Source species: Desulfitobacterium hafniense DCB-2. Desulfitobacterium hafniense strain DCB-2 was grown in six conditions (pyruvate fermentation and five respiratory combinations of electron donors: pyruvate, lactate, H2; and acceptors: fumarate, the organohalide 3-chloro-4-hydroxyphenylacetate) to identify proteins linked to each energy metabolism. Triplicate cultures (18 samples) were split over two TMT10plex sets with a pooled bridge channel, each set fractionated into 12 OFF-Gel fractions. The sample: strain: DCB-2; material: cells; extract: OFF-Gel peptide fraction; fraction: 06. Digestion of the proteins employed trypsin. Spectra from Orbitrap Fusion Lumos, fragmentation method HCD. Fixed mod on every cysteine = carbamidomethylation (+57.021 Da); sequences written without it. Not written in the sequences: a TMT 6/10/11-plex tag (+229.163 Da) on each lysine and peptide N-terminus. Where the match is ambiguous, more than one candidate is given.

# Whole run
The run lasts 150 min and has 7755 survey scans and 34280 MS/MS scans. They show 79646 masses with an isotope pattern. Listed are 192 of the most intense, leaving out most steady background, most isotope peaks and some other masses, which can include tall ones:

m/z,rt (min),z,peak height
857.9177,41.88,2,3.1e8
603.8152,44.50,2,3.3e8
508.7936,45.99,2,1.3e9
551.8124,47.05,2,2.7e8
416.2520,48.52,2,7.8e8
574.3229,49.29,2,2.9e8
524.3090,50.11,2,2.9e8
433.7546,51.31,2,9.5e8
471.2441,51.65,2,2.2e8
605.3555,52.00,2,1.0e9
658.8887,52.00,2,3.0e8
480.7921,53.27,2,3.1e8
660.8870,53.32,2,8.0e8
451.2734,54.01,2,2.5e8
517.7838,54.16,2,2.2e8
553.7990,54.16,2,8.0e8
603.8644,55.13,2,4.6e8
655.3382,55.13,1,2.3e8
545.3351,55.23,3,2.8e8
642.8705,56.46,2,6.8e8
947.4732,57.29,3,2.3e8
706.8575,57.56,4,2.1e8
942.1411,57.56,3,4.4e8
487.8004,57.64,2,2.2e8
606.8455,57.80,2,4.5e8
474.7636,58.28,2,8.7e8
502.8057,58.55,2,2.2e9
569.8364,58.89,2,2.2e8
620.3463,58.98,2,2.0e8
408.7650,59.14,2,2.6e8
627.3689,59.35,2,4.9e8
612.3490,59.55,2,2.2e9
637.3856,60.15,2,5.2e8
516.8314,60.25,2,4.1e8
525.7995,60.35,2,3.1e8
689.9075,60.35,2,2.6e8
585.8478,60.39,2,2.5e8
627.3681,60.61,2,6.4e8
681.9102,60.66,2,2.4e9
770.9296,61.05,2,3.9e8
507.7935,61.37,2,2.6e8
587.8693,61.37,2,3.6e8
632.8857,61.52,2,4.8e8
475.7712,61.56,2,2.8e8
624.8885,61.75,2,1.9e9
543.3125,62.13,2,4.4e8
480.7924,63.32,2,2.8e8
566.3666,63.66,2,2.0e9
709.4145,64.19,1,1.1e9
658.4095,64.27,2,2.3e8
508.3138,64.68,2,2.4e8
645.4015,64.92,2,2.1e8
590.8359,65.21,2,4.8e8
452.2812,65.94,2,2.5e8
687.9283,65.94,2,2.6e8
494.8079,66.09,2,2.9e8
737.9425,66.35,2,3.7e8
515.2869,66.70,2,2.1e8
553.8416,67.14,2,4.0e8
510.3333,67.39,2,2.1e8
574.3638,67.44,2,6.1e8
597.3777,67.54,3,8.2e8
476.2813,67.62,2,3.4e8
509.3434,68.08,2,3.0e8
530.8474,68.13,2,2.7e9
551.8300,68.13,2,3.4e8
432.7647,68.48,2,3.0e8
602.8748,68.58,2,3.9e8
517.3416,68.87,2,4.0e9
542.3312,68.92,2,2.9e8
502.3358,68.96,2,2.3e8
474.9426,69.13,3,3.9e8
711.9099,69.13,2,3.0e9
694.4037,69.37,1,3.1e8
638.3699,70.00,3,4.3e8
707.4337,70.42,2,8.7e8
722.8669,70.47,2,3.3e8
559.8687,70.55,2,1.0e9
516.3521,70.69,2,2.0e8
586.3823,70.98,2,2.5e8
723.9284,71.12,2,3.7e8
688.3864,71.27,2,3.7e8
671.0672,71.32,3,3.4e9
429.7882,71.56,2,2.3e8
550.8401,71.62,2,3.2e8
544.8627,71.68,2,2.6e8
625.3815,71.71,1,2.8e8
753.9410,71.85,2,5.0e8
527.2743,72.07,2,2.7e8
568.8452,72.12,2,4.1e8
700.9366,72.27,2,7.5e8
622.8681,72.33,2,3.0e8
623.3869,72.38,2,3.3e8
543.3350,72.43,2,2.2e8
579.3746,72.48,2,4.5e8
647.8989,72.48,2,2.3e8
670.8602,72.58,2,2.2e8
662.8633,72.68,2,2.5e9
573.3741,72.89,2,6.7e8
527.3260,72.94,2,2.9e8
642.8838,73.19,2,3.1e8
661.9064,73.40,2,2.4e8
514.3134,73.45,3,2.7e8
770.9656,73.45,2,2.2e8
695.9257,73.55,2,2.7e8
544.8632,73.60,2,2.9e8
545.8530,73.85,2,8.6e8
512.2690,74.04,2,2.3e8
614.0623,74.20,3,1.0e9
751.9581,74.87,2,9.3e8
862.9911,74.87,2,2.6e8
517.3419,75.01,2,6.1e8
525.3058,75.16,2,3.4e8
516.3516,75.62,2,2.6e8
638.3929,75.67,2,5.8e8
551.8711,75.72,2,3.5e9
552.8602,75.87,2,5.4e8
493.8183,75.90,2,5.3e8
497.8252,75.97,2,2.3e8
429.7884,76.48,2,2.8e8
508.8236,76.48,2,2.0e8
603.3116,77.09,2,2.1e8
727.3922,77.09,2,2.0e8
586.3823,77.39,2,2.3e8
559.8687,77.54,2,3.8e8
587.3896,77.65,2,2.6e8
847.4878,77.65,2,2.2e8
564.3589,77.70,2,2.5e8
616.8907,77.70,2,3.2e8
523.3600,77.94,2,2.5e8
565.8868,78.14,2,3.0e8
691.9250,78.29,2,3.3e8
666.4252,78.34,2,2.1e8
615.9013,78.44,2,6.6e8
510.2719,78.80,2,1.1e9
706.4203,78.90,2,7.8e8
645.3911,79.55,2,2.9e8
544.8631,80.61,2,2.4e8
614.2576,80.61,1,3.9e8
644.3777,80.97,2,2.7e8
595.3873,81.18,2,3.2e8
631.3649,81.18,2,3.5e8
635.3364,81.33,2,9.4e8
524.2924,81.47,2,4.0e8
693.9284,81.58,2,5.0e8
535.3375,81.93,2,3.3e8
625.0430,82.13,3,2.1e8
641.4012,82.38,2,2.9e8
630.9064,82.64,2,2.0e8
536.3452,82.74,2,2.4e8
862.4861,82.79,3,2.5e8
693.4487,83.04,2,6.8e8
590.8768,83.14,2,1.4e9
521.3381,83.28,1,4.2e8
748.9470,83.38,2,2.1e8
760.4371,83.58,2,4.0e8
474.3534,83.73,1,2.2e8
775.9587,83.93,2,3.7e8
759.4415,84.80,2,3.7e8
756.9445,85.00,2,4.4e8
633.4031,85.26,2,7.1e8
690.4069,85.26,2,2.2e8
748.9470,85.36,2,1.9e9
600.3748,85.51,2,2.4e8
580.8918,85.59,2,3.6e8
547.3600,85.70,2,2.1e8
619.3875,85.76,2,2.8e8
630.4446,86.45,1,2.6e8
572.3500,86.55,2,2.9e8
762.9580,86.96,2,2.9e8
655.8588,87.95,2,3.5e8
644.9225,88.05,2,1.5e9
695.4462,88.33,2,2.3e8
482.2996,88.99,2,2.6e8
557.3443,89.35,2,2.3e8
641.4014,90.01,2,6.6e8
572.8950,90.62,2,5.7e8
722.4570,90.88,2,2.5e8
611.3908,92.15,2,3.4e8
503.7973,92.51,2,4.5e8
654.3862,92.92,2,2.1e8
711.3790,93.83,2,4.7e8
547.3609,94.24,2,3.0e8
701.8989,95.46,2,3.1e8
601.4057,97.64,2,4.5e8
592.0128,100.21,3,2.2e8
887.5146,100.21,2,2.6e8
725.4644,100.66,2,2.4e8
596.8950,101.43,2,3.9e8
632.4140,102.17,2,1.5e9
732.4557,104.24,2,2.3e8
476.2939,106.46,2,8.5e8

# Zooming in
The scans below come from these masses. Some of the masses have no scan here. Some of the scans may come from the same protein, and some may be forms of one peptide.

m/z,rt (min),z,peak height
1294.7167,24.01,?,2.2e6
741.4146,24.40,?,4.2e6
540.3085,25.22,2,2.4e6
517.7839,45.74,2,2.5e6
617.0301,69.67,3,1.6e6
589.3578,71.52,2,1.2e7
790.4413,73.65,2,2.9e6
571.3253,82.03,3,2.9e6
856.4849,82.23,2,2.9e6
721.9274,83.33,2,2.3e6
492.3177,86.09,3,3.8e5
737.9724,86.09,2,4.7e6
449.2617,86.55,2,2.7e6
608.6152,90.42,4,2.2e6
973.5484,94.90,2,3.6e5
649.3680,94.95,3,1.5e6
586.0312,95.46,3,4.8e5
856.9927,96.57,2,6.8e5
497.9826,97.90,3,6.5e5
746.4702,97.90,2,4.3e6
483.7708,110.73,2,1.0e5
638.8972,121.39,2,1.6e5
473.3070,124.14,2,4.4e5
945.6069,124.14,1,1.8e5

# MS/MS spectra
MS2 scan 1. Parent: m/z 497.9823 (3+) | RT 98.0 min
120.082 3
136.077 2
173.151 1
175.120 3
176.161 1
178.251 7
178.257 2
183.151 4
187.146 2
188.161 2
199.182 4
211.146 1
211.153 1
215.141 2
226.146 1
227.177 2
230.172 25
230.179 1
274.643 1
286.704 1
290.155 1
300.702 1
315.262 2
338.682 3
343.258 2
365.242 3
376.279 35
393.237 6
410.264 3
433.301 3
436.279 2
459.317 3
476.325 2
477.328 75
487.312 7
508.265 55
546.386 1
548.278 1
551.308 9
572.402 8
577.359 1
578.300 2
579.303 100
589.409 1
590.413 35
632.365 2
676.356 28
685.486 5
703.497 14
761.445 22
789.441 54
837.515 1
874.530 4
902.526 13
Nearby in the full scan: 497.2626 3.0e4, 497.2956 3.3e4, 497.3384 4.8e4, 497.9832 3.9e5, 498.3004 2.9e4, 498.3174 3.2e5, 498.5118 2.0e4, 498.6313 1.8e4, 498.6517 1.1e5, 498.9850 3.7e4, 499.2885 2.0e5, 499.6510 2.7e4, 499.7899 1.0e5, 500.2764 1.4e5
Annotation: 136.077 imm Y; 183.151 int. PI-CO; 187.146 int. LT-CO; 199.182 int. IL-CO; 211.146 int. PI; 215.141 int. LT; 227.177 int. IL; 230.172 intact tag; 286.704 y3-H2O^2; 365.242 a1; 376.279 y1; 393.237 b1; 459.317 y2-H2O; 477.328 y2; 508.265 b2; 551.308 a3; 572.402 y3-H2O; 579.303 b3; 590.413 y3; 676.356 b4; 685.486 y4-H2O; 703.497 y4; 761.445 a5; 789.441 b5; 874.530 a6; 902.526 b6
Candidates, best first:
- YDAPILLTK (0.99)
Source protein: Ig domain protein group 2 domain protein (Dhaf_1849, B8FQK0)

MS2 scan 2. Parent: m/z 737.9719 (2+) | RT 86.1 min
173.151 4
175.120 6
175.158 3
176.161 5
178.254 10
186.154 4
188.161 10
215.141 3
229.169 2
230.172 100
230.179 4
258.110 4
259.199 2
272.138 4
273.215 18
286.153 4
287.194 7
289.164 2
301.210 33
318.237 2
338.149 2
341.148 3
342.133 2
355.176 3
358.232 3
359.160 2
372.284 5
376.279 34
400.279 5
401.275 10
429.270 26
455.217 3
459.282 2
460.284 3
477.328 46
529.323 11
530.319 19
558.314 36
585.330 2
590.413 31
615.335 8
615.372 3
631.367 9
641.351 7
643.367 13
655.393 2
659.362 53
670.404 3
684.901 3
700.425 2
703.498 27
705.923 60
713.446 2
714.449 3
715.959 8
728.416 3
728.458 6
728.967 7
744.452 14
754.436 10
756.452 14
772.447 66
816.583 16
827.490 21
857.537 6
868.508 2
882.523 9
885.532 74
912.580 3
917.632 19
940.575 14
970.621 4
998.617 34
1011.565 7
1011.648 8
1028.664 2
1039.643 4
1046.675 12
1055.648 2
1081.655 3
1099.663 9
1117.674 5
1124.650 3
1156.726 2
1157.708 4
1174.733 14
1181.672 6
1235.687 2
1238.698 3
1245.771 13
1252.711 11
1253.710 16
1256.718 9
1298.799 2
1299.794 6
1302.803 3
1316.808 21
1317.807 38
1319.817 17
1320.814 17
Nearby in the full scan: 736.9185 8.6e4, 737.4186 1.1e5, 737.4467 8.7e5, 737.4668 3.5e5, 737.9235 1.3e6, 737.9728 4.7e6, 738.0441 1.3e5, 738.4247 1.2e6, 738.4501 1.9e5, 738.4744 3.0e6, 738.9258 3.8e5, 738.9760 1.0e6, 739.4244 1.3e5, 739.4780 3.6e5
Annotation: 215.141 int. TL; 230.172 intact tag; 258.110 int. QE; 273.215 a1; 301.210 b1; 341.148 int. QET-H2O; 359.160 int. QET; 376.279 y1; 400.279 y5-NH3^2; 401.275 a2; 429.270 b2; 477.328 y2; 530.319 a3; 558.314 b3; 590.413 y3; 631.367 a4; 641.351 b4-H2O; 659.362 b4; 703.498 y4; 728.967 p-H2O^2; 744.452 a5; 754.436 b5-H2O; 772.447 b5; 816.583 y5; 857.537 a6; 868.508 b6-NH3; 885.532 b6; 917.632 y6; 970.621 a7; 998.617 b7; 1028.664 y7-H2O; 1046.675 y7; 1081.655 b8-H2O; 1099.663 b8; 1156.726 y8-H2O; 1157.708 y8-NH3; 1174.733 y8
Candidates, best first:
- AQETLLITK (0.99)
Source protein: Nickel-dependent hydrogenase large subunit (Dhaf_3270, B8G2D8)

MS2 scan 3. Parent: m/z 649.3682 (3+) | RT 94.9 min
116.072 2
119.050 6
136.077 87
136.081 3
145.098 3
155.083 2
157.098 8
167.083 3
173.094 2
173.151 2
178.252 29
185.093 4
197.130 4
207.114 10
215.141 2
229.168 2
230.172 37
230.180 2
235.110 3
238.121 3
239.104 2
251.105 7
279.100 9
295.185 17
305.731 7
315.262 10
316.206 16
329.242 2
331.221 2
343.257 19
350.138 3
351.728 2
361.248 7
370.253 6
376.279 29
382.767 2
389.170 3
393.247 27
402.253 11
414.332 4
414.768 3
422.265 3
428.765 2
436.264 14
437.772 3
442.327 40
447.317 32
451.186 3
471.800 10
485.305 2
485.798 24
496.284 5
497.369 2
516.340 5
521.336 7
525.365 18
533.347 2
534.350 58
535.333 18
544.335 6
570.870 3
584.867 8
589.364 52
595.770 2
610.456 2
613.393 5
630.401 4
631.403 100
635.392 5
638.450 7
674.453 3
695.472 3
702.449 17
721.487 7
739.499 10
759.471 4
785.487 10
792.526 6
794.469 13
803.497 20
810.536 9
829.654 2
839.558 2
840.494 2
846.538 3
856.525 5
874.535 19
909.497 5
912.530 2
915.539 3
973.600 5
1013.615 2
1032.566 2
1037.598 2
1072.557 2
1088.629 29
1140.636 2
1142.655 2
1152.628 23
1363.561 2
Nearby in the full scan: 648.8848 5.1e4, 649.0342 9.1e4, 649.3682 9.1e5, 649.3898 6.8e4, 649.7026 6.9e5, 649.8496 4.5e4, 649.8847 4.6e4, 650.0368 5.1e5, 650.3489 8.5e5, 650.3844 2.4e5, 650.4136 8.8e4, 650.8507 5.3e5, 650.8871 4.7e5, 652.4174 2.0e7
Annotation: 136.077 imm Y; 145.098 int. TA-CO; 155.083 int. TA-H2O; 157.098 int. PS-CO; 167.083 int. PS-H2O; 173.094 int. TA; 185.093 int. PS; 197.130 int. IT-H2O; 207.114 int. AY-CO; 215.141 int. IT; 230.172 intact tag; 235.110 int. AY; 251.105 int. YD-CO; 279.100 int. YD; 315.262 a1; 316.206 y4^2; 343.257 b1; 350.138 int. AYD; 376.279 y1; 414.332 a2; 442.327 b2; 447.317 y2; 451.186 int. TAYD; 516.340 y3-H2O; 525.365 b3-CH4SO; 534.350 y3; 589.364 b3; 613.393 y4-H2O; 631.403 y4; 638.450 b4-CH4SO; 674.453 a4; 702.449 b4; 739.499 b5-CH4SO; 785.487 b5-H2O; 794.469 y5; 803.497 b5; 810.536 b6-CH4SO; 846.538 a6; 856.525 b6-H2O; 874.535 b6; 909.497 y6; 973.600 b7-CH4SO; 1037.598 b7; 1072.557 y7; 1088.629 b8-CH4SO; 1152.628 b8
Candidates, best first:
- IVM[+15.9949]ITAYDYPSAK (0.99)
Source protein: 3-methyl-2-oxobutanoate hydroxymethyltransferase (panB, B8G1S3)

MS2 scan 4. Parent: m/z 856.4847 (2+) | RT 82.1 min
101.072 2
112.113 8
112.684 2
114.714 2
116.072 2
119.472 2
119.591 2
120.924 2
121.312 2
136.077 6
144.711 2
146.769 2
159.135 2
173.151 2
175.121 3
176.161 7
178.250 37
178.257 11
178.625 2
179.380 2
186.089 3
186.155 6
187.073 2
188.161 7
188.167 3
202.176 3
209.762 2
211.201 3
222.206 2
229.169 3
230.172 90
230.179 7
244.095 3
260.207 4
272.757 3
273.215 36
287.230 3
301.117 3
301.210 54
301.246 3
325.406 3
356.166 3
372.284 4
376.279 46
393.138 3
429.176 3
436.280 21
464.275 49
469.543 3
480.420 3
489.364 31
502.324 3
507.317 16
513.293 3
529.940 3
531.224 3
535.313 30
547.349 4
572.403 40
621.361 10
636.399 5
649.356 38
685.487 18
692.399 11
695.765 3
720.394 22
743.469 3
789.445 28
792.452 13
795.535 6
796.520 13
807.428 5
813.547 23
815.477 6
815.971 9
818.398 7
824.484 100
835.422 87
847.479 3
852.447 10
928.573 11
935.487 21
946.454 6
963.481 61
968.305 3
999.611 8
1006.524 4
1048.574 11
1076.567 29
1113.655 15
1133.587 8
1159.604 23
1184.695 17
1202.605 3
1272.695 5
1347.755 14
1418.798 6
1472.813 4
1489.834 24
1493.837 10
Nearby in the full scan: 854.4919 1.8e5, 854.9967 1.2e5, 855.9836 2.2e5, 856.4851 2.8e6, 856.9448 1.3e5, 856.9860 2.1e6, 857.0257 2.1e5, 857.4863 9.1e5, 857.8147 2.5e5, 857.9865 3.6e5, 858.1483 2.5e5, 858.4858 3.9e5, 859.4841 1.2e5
Annotation: 101.072 imm Q; 136.077 imm Y; 186.089 int. AN; 187.073 int. AD; 230.172 intact tag; 244.095 int. DQ; 273.215 a1; 301.117 int. NAD; 301.210 b1; 376.279 y1; 429.176 int. NADQ; 436.280 a2; 464.275 b2; 489.364 y2; 507.317 a3; 535.313 b3; 572.403 y3-CH4SO; 621.361 a4; 636.399 y3; 649.356 b4; 685.487 y4-CH4SO; 692.399 a5; 720.394 b5; 807.428 a6; 813.547 y5-CH4SO; 818.398 b6-NH3; 824.484 p-CH4SO^2; 835.422 b6; 847.479 p-H2O^2; 928.573 y6-CH4SO; 935.487 a7; 946.454 b7-NH3; 963.481 b7; 999.611 y7-CH4SO; 1048.574 a8; 1076.567 b8; 1113.655 y8-CH4SO; 1159.604 b9-CH4SO; 1184.695 y9-CH4SO; 1272.695 b10-CH4SO; 1347.755 y10-CH4SO
Candidates, best first:
- AYANADQLM[+15.9949]LK (0.99)
Source protein: 3-methyl-2-oxobutanoate hydroxymethyltransferase (panB, B8G1S3)

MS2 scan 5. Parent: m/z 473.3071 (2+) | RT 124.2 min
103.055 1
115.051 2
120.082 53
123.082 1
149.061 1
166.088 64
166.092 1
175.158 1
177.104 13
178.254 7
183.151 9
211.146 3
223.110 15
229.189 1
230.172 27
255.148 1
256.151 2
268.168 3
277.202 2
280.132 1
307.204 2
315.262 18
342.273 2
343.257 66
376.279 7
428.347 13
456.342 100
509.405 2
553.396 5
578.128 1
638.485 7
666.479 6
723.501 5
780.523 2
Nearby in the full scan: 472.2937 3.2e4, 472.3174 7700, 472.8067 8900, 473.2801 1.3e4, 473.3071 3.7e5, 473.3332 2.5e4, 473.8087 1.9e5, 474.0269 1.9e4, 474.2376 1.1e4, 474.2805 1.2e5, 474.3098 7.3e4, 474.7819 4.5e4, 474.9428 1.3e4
Annotation: 115.051 int. GG; 120.082 imm F; 166.088 y1; 183.151 int. IP-CO; 211.146 int. IP; 223.110 y2; 230.172 intact tag; 268.168 int. PLG; 280.132 y3; 315.262 a1; 343.257 b1; 428.347 a2; 456.342 b2; 553.396 b3; 638.485 a4; 666.479 b4; 723.501 b5; 780.523 b6
Candidates, best first:
- LIPLGGF (0.99)
Source protein: Zinc metalloprotease (Dhaf_3701, B8FR30)

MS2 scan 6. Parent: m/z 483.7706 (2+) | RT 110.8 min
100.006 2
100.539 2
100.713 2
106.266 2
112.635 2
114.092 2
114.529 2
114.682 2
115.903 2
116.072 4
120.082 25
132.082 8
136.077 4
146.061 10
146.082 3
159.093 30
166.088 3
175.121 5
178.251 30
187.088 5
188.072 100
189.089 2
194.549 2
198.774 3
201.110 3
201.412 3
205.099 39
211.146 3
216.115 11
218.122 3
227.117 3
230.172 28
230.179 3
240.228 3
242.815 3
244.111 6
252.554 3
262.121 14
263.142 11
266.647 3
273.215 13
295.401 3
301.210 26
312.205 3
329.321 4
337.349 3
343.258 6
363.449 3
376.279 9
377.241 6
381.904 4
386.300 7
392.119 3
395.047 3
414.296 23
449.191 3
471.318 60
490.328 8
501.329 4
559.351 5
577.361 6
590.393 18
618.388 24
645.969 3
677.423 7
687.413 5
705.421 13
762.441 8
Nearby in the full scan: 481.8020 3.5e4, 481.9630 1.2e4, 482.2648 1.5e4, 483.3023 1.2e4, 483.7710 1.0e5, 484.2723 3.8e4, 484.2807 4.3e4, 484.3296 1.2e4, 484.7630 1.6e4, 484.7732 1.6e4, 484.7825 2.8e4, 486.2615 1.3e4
Annotation: 120.082 imm F; 159.093 imm W; 187.088 y1-H2O; 205.099 y1; 230.172 intact tag; 244.111 y2-H2O; 262.121 y2; 273.215 a1; 301.210 b1; 386.300 a2; 414.296 b2; 471.318 b3; 590.393 a4; 618.388 b4; 677.423 a5; 687.413 b5-H2O; 705.421 b5; 762.441 b6
Candidates, best first:
- ALGFSGW (0.99)
Source protein: Shikimate dehydrogenase (NADP(+)) (aroE, Q24UV9)

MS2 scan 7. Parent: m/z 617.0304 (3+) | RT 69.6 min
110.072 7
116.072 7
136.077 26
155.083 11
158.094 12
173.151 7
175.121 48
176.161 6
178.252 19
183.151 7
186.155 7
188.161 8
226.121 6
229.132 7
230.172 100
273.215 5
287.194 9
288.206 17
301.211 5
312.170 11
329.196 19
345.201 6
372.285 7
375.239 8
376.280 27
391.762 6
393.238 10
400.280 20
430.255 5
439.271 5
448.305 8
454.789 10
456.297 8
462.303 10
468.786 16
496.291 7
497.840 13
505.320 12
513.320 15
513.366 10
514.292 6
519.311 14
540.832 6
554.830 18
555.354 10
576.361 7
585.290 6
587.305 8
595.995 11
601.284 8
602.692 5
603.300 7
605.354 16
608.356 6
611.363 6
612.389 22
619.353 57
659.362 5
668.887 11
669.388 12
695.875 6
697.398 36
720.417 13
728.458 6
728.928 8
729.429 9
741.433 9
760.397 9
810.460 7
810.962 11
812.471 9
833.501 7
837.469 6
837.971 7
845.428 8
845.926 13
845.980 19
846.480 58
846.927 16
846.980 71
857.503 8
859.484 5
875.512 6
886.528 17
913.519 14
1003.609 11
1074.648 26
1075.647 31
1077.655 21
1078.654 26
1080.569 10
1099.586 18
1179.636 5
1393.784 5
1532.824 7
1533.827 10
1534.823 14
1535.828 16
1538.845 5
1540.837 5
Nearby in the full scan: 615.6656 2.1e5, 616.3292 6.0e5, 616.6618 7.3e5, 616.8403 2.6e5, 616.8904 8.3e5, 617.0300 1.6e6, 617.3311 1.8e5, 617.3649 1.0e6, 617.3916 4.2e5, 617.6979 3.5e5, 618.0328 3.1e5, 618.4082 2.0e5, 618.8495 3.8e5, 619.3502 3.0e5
Annotation: 136.077 imm Y; 158.094 y1-NH3; 175.121 y1; 229.132 y2-NH3; 230.172 intact tag; 393.238 b1; 439.271 y4-NH3; 456.297 y4; 468.786 b4^2; 496.291 y5-NH3; 513.320 y5; 519.311 b5^2; 554.830 b6^2; 612.389 y6; 619.353 b7^2; 668.887 b8^2; 669.388 b8^2+i; 697.398 b9^2; 720.417 y12-NH3^2; 728.928 y12^2; 729.429 y12^2+i; 741.433 y7; 812.471 y8; 913.519 y9; 1099.586 y11; 1393.784 b9
Candidates, best first:
- YKGETAEVGPLAR (0.99)
Source protein: Nickel-dependent hydrogenase large subunit (Dhaf_3270, B8G2D8)

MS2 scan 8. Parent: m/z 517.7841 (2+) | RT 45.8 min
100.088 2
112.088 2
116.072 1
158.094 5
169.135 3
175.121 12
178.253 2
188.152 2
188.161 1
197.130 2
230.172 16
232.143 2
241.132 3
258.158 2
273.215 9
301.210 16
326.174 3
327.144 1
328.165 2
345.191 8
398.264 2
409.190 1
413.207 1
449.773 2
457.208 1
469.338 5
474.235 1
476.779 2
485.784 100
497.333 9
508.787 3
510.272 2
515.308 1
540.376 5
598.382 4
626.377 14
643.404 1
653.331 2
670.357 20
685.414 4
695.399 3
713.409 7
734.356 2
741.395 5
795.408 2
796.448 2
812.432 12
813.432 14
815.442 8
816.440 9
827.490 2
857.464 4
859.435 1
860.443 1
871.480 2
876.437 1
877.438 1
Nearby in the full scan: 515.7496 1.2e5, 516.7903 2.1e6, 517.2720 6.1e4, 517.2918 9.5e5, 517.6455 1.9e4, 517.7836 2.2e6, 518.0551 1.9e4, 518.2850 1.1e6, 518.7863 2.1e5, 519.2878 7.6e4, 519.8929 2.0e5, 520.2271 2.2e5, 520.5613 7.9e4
Annotation: 112.088 imm R-NH3; 158.094 y1-NH3; 175.121 y1; 230.172 intact tag; 258.158 y2-CH4SO; 273.215 a1; 301.210 b1; 326.174 int. PVE; 345.191 y3-CH4SO; 398.264 b2; 409.190 y3; 413.207 int. PVES; 469.338 a3; 474.235 y4-CH4SO; 485.784 p-CH4SO^2; 497.333 b3; 598.382 a4; 626.377 b4; 670.357 y6-CH4SO; 685.414 a5; 695.399 b5-H2O; 713.409 b5; 734.356 y6; 796.448 b6-CH4SO; 860.443 b6
Candidates, best first:
- APVESM[+15.9949]R (0.99)
Source protein: Shikimate dehydrogenase (NADP(+)) (aroE, Q24UV9)

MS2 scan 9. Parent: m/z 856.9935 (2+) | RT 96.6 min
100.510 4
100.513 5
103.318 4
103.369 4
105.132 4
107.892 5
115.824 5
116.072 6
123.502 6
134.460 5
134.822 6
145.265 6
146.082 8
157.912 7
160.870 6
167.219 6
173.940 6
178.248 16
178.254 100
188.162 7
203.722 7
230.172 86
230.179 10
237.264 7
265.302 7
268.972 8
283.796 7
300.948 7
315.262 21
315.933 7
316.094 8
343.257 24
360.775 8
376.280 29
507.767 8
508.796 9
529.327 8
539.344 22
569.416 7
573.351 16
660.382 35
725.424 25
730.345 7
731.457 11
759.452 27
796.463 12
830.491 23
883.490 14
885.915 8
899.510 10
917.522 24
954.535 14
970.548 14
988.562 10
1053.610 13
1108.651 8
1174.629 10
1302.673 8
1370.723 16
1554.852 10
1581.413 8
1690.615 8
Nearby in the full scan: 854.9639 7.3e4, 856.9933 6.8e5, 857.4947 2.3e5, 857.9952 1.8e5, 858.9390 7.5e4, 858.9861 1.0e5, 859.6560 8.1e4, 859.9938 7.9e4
Annotation: 230.172 intact tag; 315.262 a1; 343.257 b1; 376.280 y1; 539.344 y2; 573.351 b3; 660.382 b4; 725.424 y3; 731.457 a5; 759.452 b5; 796.463 y4; 830.491 b6; 883.490 y5; 899.510 b7-H2O; 917.522 b7; 954.535 y6; 970.548 b8-H2O; 988.562 b8; 1053.610 y7; 1370.723 y10
Candidates, best first:
- ITESVASAWYK (0.99)
Source protein: Nickel-dependent hydrogenase large subunit (Dhaf_3270, B8G2D8)

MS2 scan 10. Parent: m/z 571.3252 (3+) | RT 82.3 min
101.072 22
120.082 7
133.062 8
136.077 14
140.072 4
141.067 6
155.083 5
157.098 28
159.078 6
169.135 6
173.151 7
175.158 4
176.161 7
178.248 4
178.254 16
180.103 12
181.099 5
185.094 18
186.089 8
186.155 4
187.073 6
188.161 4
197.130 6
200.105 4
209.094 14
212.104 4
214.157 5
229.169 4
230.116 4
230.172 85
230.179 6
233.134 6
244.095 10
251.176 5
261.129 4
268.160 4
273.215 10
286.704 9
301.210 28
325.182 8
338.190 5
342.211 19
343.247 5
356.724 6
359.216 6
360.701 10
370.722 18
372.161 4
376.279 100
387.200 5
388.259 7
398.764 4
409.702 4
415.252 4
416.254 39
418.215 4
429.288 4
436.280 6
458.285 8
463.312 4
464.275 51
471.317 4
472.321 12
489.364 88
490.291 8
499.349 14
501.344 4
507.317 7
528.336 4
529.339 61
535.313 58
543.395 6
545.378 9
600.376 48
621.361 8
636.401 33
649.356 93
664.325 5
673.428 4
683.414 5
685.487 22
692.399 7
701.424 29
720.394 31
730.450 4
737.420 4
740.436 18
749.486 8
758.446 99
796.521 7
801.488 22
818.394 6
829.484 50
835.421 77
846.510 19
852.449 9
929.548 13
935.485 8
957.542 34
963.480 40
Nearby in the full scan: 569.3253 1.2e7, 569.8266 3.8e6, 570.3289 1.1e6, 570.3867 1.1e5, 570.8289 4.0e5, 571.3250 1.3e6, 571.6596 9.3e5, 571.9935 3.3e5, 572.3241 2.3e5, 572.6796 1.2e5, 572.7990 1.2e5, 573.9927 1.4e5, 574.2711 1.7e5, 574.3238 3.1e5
Same neutral mass as scan 4, at another charge and at about the same time. Shared peaks include that scan's b3, b4, b5, b6, b7, y1, y2 and y3.
Annotation: 101.072 imm Q; 136.077 imm Y; 230.172 intact tag; 273.215 a1; 301.210 b1; 376.279 y1; 436.280 a2; 464.275 b2; 489.364 y2; 507.317 a3; 535.313 b3; 621.361 a4; 636.401 y3; 649.356 b4; 685.487 y4-CH4SO; 692.399 a5; 720.394 b5; 749.486 y4; 818.394 b6-NH3; 835.421 b6; 935.485 a7; 963.480 b7
Candidates, best first:
- AYANADQLM[+15.9949]LK (0.99)
Source protein: 3-methyl-2-oxobutanoate hydroxymethyltransferase (panB, B8G1S3)

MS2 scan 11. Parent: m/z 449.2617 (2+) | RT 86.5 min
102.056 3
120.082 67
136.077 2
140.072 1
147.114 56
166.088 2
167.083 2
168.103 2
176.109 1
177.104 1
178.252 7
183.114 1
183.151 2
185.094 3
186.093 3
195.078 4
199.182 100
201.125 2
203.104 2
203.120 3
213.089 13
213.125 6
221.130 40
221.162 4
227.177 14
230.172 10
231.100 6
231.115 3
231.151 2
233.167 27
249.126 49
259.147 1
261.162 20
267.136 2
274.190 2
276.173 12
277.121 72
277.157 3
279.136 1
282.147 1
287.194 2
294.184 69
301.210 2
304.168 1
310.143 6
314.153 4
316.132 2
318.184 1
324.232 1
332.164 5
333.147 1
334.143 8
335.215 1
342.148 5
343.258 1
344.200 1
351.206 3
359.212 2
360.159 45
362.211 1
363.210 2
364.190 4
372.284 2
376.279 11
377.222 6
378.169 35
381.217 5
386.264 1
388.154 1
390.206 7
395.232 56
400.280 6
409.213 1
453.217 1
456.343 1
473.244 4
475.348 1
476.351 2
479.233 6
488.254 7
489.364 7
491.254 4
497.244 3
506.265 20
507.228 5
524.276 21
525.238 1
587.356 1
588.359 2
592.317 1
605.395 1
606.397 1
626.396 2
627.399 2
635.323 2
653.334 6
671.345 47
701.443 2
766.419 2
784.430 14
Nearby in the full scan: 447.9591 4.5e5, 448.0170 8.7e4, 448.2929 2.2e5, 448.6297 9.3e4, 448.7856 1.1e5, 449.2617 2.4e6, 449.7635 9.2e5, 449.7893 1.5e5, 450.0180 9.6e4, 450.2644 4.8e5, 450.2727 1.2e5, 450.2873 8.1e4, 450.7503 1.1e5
Annotation: none
Candidates, best first: no peptide assigned

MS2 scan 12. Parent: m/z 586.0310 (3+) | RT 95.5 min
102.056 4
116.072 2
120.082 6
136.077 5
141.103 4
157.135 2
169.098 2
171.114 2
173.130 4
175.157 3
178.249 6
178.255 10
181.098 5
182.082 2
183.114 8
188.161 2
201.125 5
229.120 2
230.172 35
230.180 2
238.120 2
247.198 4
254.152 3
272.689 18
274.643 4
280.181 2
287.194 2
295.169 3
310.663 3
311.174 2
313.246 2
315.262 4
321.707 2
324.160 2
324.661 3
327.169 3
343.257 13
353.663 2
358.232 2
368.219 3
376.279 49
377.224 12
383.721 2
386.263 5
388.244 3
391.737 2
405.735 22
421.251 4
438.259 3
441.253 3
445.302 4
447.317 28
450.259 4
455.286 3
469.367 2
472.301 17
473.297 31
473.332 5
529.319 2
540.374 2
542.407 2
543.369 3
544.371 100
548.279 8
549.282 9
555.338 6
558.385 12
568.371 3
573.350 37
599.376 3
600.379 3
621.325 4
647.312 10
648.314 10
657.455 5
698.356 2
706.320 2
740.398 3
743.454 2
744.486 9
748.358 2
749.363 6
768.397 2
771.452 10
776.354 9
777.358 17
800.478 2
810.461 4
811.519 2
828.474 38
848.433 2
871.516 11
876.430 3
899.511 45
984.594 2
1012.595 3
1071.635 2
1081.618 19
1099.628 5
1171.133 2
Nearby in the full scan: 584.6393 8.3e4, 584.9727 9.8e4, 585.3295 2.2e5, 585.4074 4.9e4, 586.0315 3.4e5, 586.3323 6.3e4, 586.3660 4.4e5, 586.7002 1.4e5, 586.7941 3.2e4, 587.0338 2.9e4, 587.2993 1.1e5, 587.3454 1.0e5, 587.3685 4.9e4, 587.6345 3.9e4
Annotation: 102.056 imm E; 141.103 int. PA-CO; 169.098 int. PA; 173.130 int. IS-CO; 183.114 int. IS-H2O; 201.125 int. IS; 230.172 intact tag; 272.689 y3^2; 315.262 a1; 327.169 int. PTGA; 343.257 b1; 376.279 y1; 447.317 y2; 472.301 b2; 544.371 y3; 555.338 b3-H2O; 573.350 b3; 657.455 y4; 743.454 a5; 744.486 y5; 771.452 b5; 800.478 a6; 810.461 b6-H2O; 828.474 b6; 871.516 a7; 899.511 b7; 1012.595 b8; 1071.635 a9; 1081.618 b9-H2O; 1099.628 b9
Candidates, best first:
- IETPTGAISLPAK (0.99)
Source protein: Molybdopterin oxidoreductase (Dhaf_3153, B8G1C3)

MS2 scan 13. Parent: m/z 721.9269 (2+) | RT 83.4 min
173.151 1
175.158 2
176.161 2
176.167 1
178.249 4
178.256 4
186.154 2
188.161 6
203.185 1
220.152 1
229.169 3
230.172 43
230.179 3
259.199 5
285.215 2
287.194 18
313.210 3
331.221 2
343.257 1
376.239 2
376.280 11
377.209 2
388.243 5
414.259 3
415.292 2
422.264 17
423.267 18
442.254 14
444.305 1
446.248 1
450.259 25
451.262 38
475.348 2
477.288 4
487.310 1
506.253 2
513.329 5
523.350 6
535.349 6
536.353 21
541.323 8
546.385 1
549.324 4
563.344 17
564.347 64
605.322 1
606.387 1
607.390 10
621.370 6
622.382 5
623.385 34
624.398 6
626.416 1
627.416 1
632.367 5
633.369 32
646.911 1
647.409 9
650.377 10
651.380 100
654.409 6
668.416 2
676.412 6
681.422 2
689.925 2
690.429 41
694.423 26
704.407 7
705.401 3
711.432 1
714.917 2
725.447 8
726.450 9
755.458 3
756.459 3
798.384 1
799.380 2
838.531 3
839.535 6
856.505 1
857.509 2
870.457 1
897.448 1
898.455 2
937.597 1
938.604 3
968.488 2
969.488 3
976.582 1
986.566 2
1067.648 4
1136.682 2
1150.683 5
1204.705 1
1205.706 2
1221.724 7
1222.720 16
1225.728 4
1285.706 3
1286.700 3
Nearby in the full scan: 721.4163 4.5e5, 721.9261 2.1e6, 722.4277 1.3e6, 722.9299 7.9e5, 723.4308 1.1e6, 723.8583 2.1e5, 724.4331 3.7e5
Annotation: 230.172 intact tag; 376.280 y1; 377.209 b1; 442.254 b2-CH4SO; 506.253 b2; 523.350 y2; 541.323 b3-CH4SO; 605.322 b3; 606.387 y3-H2O; 624.398 y3; 654.409 b4-CH4SO; 689.925 p-CH4SO^2; 725.447 y4; 755.458 b5-CH4SO; 838.531 y5; 856.505 b6-CH4SO; 937.597 y6
Candidates, best first:
- M[+15.9949]EVITTFK (0.90)
Source protein: Polysulphide reductase NrfD (Dhaf_4619, B8FXL9)

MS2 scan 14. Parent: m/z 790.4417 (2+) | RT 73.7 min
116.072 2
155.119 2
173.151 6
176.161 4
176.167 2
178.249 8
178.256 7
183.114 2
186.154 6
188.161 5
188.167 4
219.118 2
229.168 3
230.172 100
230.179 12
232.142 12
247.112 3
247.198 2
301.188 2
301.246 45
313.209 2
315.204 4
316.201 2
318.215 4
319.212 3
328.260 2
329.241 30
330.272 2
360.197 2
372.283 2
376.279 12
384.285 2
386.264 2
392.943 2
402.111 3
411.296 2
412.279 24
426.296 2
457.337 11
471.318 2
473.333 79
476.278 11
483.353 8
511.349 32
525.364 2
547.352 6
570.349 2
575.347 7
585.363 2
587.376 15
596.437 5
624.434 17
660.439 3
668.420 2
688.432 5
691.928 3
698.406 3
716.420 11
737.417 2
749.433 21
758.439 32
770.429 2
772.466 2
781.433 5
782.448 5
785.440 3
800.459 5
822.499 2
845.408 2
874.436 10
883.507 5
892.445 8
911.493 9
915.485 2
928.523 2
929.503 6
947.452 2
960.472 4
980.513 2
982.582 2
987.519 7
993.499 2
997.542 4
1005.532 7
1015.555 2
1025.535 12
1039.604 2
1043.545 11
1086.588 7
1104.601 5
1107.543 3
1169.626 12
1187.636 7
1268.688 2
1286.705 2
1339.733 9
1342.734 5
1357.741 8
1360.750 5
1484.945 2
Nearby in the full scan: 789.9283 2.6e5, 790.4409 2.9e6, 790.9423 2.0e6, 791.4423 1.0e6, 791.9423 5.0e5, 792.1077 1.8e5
Annotation: none
Candidates, best first: none found

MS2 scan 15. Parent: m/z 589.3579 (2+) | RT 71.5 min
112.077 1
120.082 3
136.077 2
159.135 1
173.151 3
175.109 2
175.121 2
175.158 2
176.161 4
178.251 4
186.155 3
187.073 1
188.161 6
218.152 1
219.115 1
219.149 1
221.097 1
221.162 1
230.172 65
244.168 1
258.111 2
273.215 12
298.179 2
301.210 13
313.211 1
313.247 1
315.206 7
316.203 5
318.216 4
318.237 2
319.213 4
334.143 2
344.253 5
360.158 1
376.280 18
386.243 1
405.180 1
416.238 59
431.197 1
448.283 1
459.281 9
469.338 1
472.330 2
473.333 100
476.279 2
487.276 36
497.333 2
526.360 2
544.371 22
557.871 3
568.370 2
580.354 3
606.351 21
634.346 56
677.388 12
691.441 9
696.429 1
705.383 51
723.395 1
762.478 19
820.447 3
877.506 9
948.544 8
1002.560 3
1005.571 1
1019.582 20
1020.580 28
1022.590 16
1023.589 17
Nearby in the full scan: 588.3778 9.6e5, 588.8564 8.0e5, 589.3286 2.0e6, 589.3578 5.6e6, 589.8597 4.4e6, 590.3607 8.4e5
Annotation: 120.082 imm F; 187.073 int. DA; 219.115 int. AF; 230.172 intact tag; 273.215 a1; 301.210 b1; 334.143 int. DAF; 376.280 y1; 405.180 int. DAFA; 416.238 b2; 459.281 a3; 473.333 y2; 487.276 b3; 526.360 y3-H2O; 544.371 y3; 580.354 p-H2O^2; 606.351 a4; 634.346 b4; 677.388 a5; 691.441 y4; 705.383 b5; 762.478 y5; 877.506 y6
Candidates, best first:
- ADAFAPK (0.99)
Source protein: Ig domain protein group 2 domain protein (Dhaf_1849, B8FQK0)

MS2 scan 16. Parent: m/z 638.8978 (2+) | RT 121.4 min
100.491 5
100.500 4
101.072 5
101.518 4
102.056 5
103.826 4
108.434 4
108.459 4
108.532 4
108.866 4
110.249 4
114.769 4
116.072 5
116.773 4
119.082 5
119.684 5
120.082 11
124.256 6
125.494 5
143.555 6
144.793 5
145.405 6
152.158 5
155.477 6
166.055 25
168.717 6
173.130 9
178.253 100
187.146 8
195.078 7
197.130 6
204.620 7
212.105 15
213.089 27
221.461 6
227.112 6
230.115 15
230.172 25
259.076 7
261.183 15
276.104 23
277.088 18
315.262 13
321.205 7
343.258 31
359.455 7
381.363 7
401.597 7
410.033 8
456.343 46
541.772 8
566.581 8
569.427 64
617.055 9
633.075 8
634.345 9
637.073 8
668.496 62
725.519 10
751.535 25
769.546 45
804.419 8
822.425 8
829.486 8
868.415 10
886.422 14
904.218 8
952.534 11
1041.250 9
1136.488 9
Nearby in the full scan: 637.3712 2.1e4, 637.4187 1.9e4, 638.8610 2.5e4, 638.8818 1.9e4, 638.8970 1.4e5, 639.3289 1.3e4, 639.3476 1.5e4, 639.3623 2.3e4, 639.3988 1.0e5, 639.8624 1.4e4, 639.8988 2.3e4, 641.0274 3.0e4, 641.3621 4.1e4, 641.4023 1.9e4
Annotation: 101.072 imm Q; 102.056 y1-CH4SO; 166.055 y1; 230.115 y2-CH4SO; 230.172 intact tag; 276.104 y2-H2O; 277.088 y2-NH3; 315.262 a1; 343.258 b1; 456.343 b2; 569.427 b3; 668.496 b4; 751.535 b5-H2O; 769.546 b5; 804.419 y7-NH3
Candidates, best first:
- LILVTLTQM[+15.9949] (0.99)
Source protein: Zinc metalloprotease (Dhaf_3701, B8FR30)

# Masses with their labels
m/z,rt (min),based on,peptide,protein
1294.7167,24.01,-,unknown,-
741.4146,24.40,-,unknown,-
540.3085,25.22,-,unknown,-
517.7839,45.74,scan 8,APVESM[+15.9949]R,aroE
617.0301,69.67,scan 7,YKGETAEVGPLAR,Nickel-dependent hydrogenase large subunit (B8G2D8)
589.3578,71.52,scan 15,ADAFAPK,Ig domain protein group 2 domain protein (B8FQK0)
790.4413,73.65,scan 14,unknown,-
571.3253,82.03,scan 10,AYANADQLM[+15.9949]LK,panB
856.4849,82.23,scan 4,AYANADQLM[+15.9949]LK,panB
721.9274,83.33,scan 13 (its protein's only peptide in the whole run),M[+15.9949]EVITTFK,Polysulphide reductase NrfD (B8FXL9) (rests on one peptide)
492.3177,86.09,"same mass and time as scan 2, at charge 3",AQETLLITK,Nickel-dependent hydrogenase large subunit (B8G2D8)
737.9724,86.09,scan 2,AQETLLITK,Nickel-dependent hydrogenase large subunit (B8G2D8)
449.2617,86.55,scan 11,unknown,-
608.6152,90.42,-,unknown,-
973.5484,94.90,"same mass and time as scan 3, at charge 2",IVM[+15.9949]ITAYDYPSAK,panB
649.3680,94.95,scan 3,IVM[+15.9949]ITAYDYPSAK,panB
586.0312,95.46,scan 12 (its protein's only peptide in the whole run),IETPTGAISLPAK,Molybdopterin oxidoreductase (B8G1C3) (rests on one peptide)
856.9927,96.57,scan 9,ITESVASAWYK,Nickel-dependent hydrogenase large subunit (B8G2D8)
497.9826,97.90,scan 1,YDAPILLTK,Ig domain protein group 2 domain protein (B8FQK0)
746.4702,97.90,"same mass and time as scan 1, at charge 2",YDAPILLTK,Ig domain protein group 2 domain protein (B8FQK0)
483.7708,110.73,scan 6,ALGFSGW,aroE
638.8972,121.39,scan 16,LILVTLTQM[+15.9949],Zinc metalloprotease (B8FR30)
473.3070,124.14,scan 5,LIPLGGF,Zinc metalloprotease (B8FR30)
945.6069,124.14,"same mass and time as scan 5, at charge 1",LIPLGGF,Zinc metalloprotease (B8FR30)

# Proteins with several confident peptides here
- Scans 1 and 15: 2 peptides of Ig domain protein group 2 domain protein (Dhaf_1849, B8FQK0). These scans cover residues 113-121 and 506-512 of its 600 residues.
- Scans 2, 7 and 9: 3 peptides of Nickel-dependent hydrogenase large subunit (Dhaf_3270, B8G2D8). These scans cover residues 299-309, 339-351 and 381-389 of its 517 residues.
- Scans 3, 4 and 10: 2 peptides of 3-methyl-2-oxobutanoate hydroxymethyltransferase (panB, B8G1S3). These scans cover residues 17-29 and 232-242 of its 278 residues.
- Scans 5 and 16: 2 peptides of Zinc metalloprotease (Dhaf_3701, B8FR30). These scans cover residues 58-64 and 240-248 of its 354 residues.
- Scans 6 and 8: 2 peptides of Shikimate dehydrogenase (NADP(+)) (aroE, Q24UV9). These scans cover residues 53-59 and 258-264 of its 273 residues.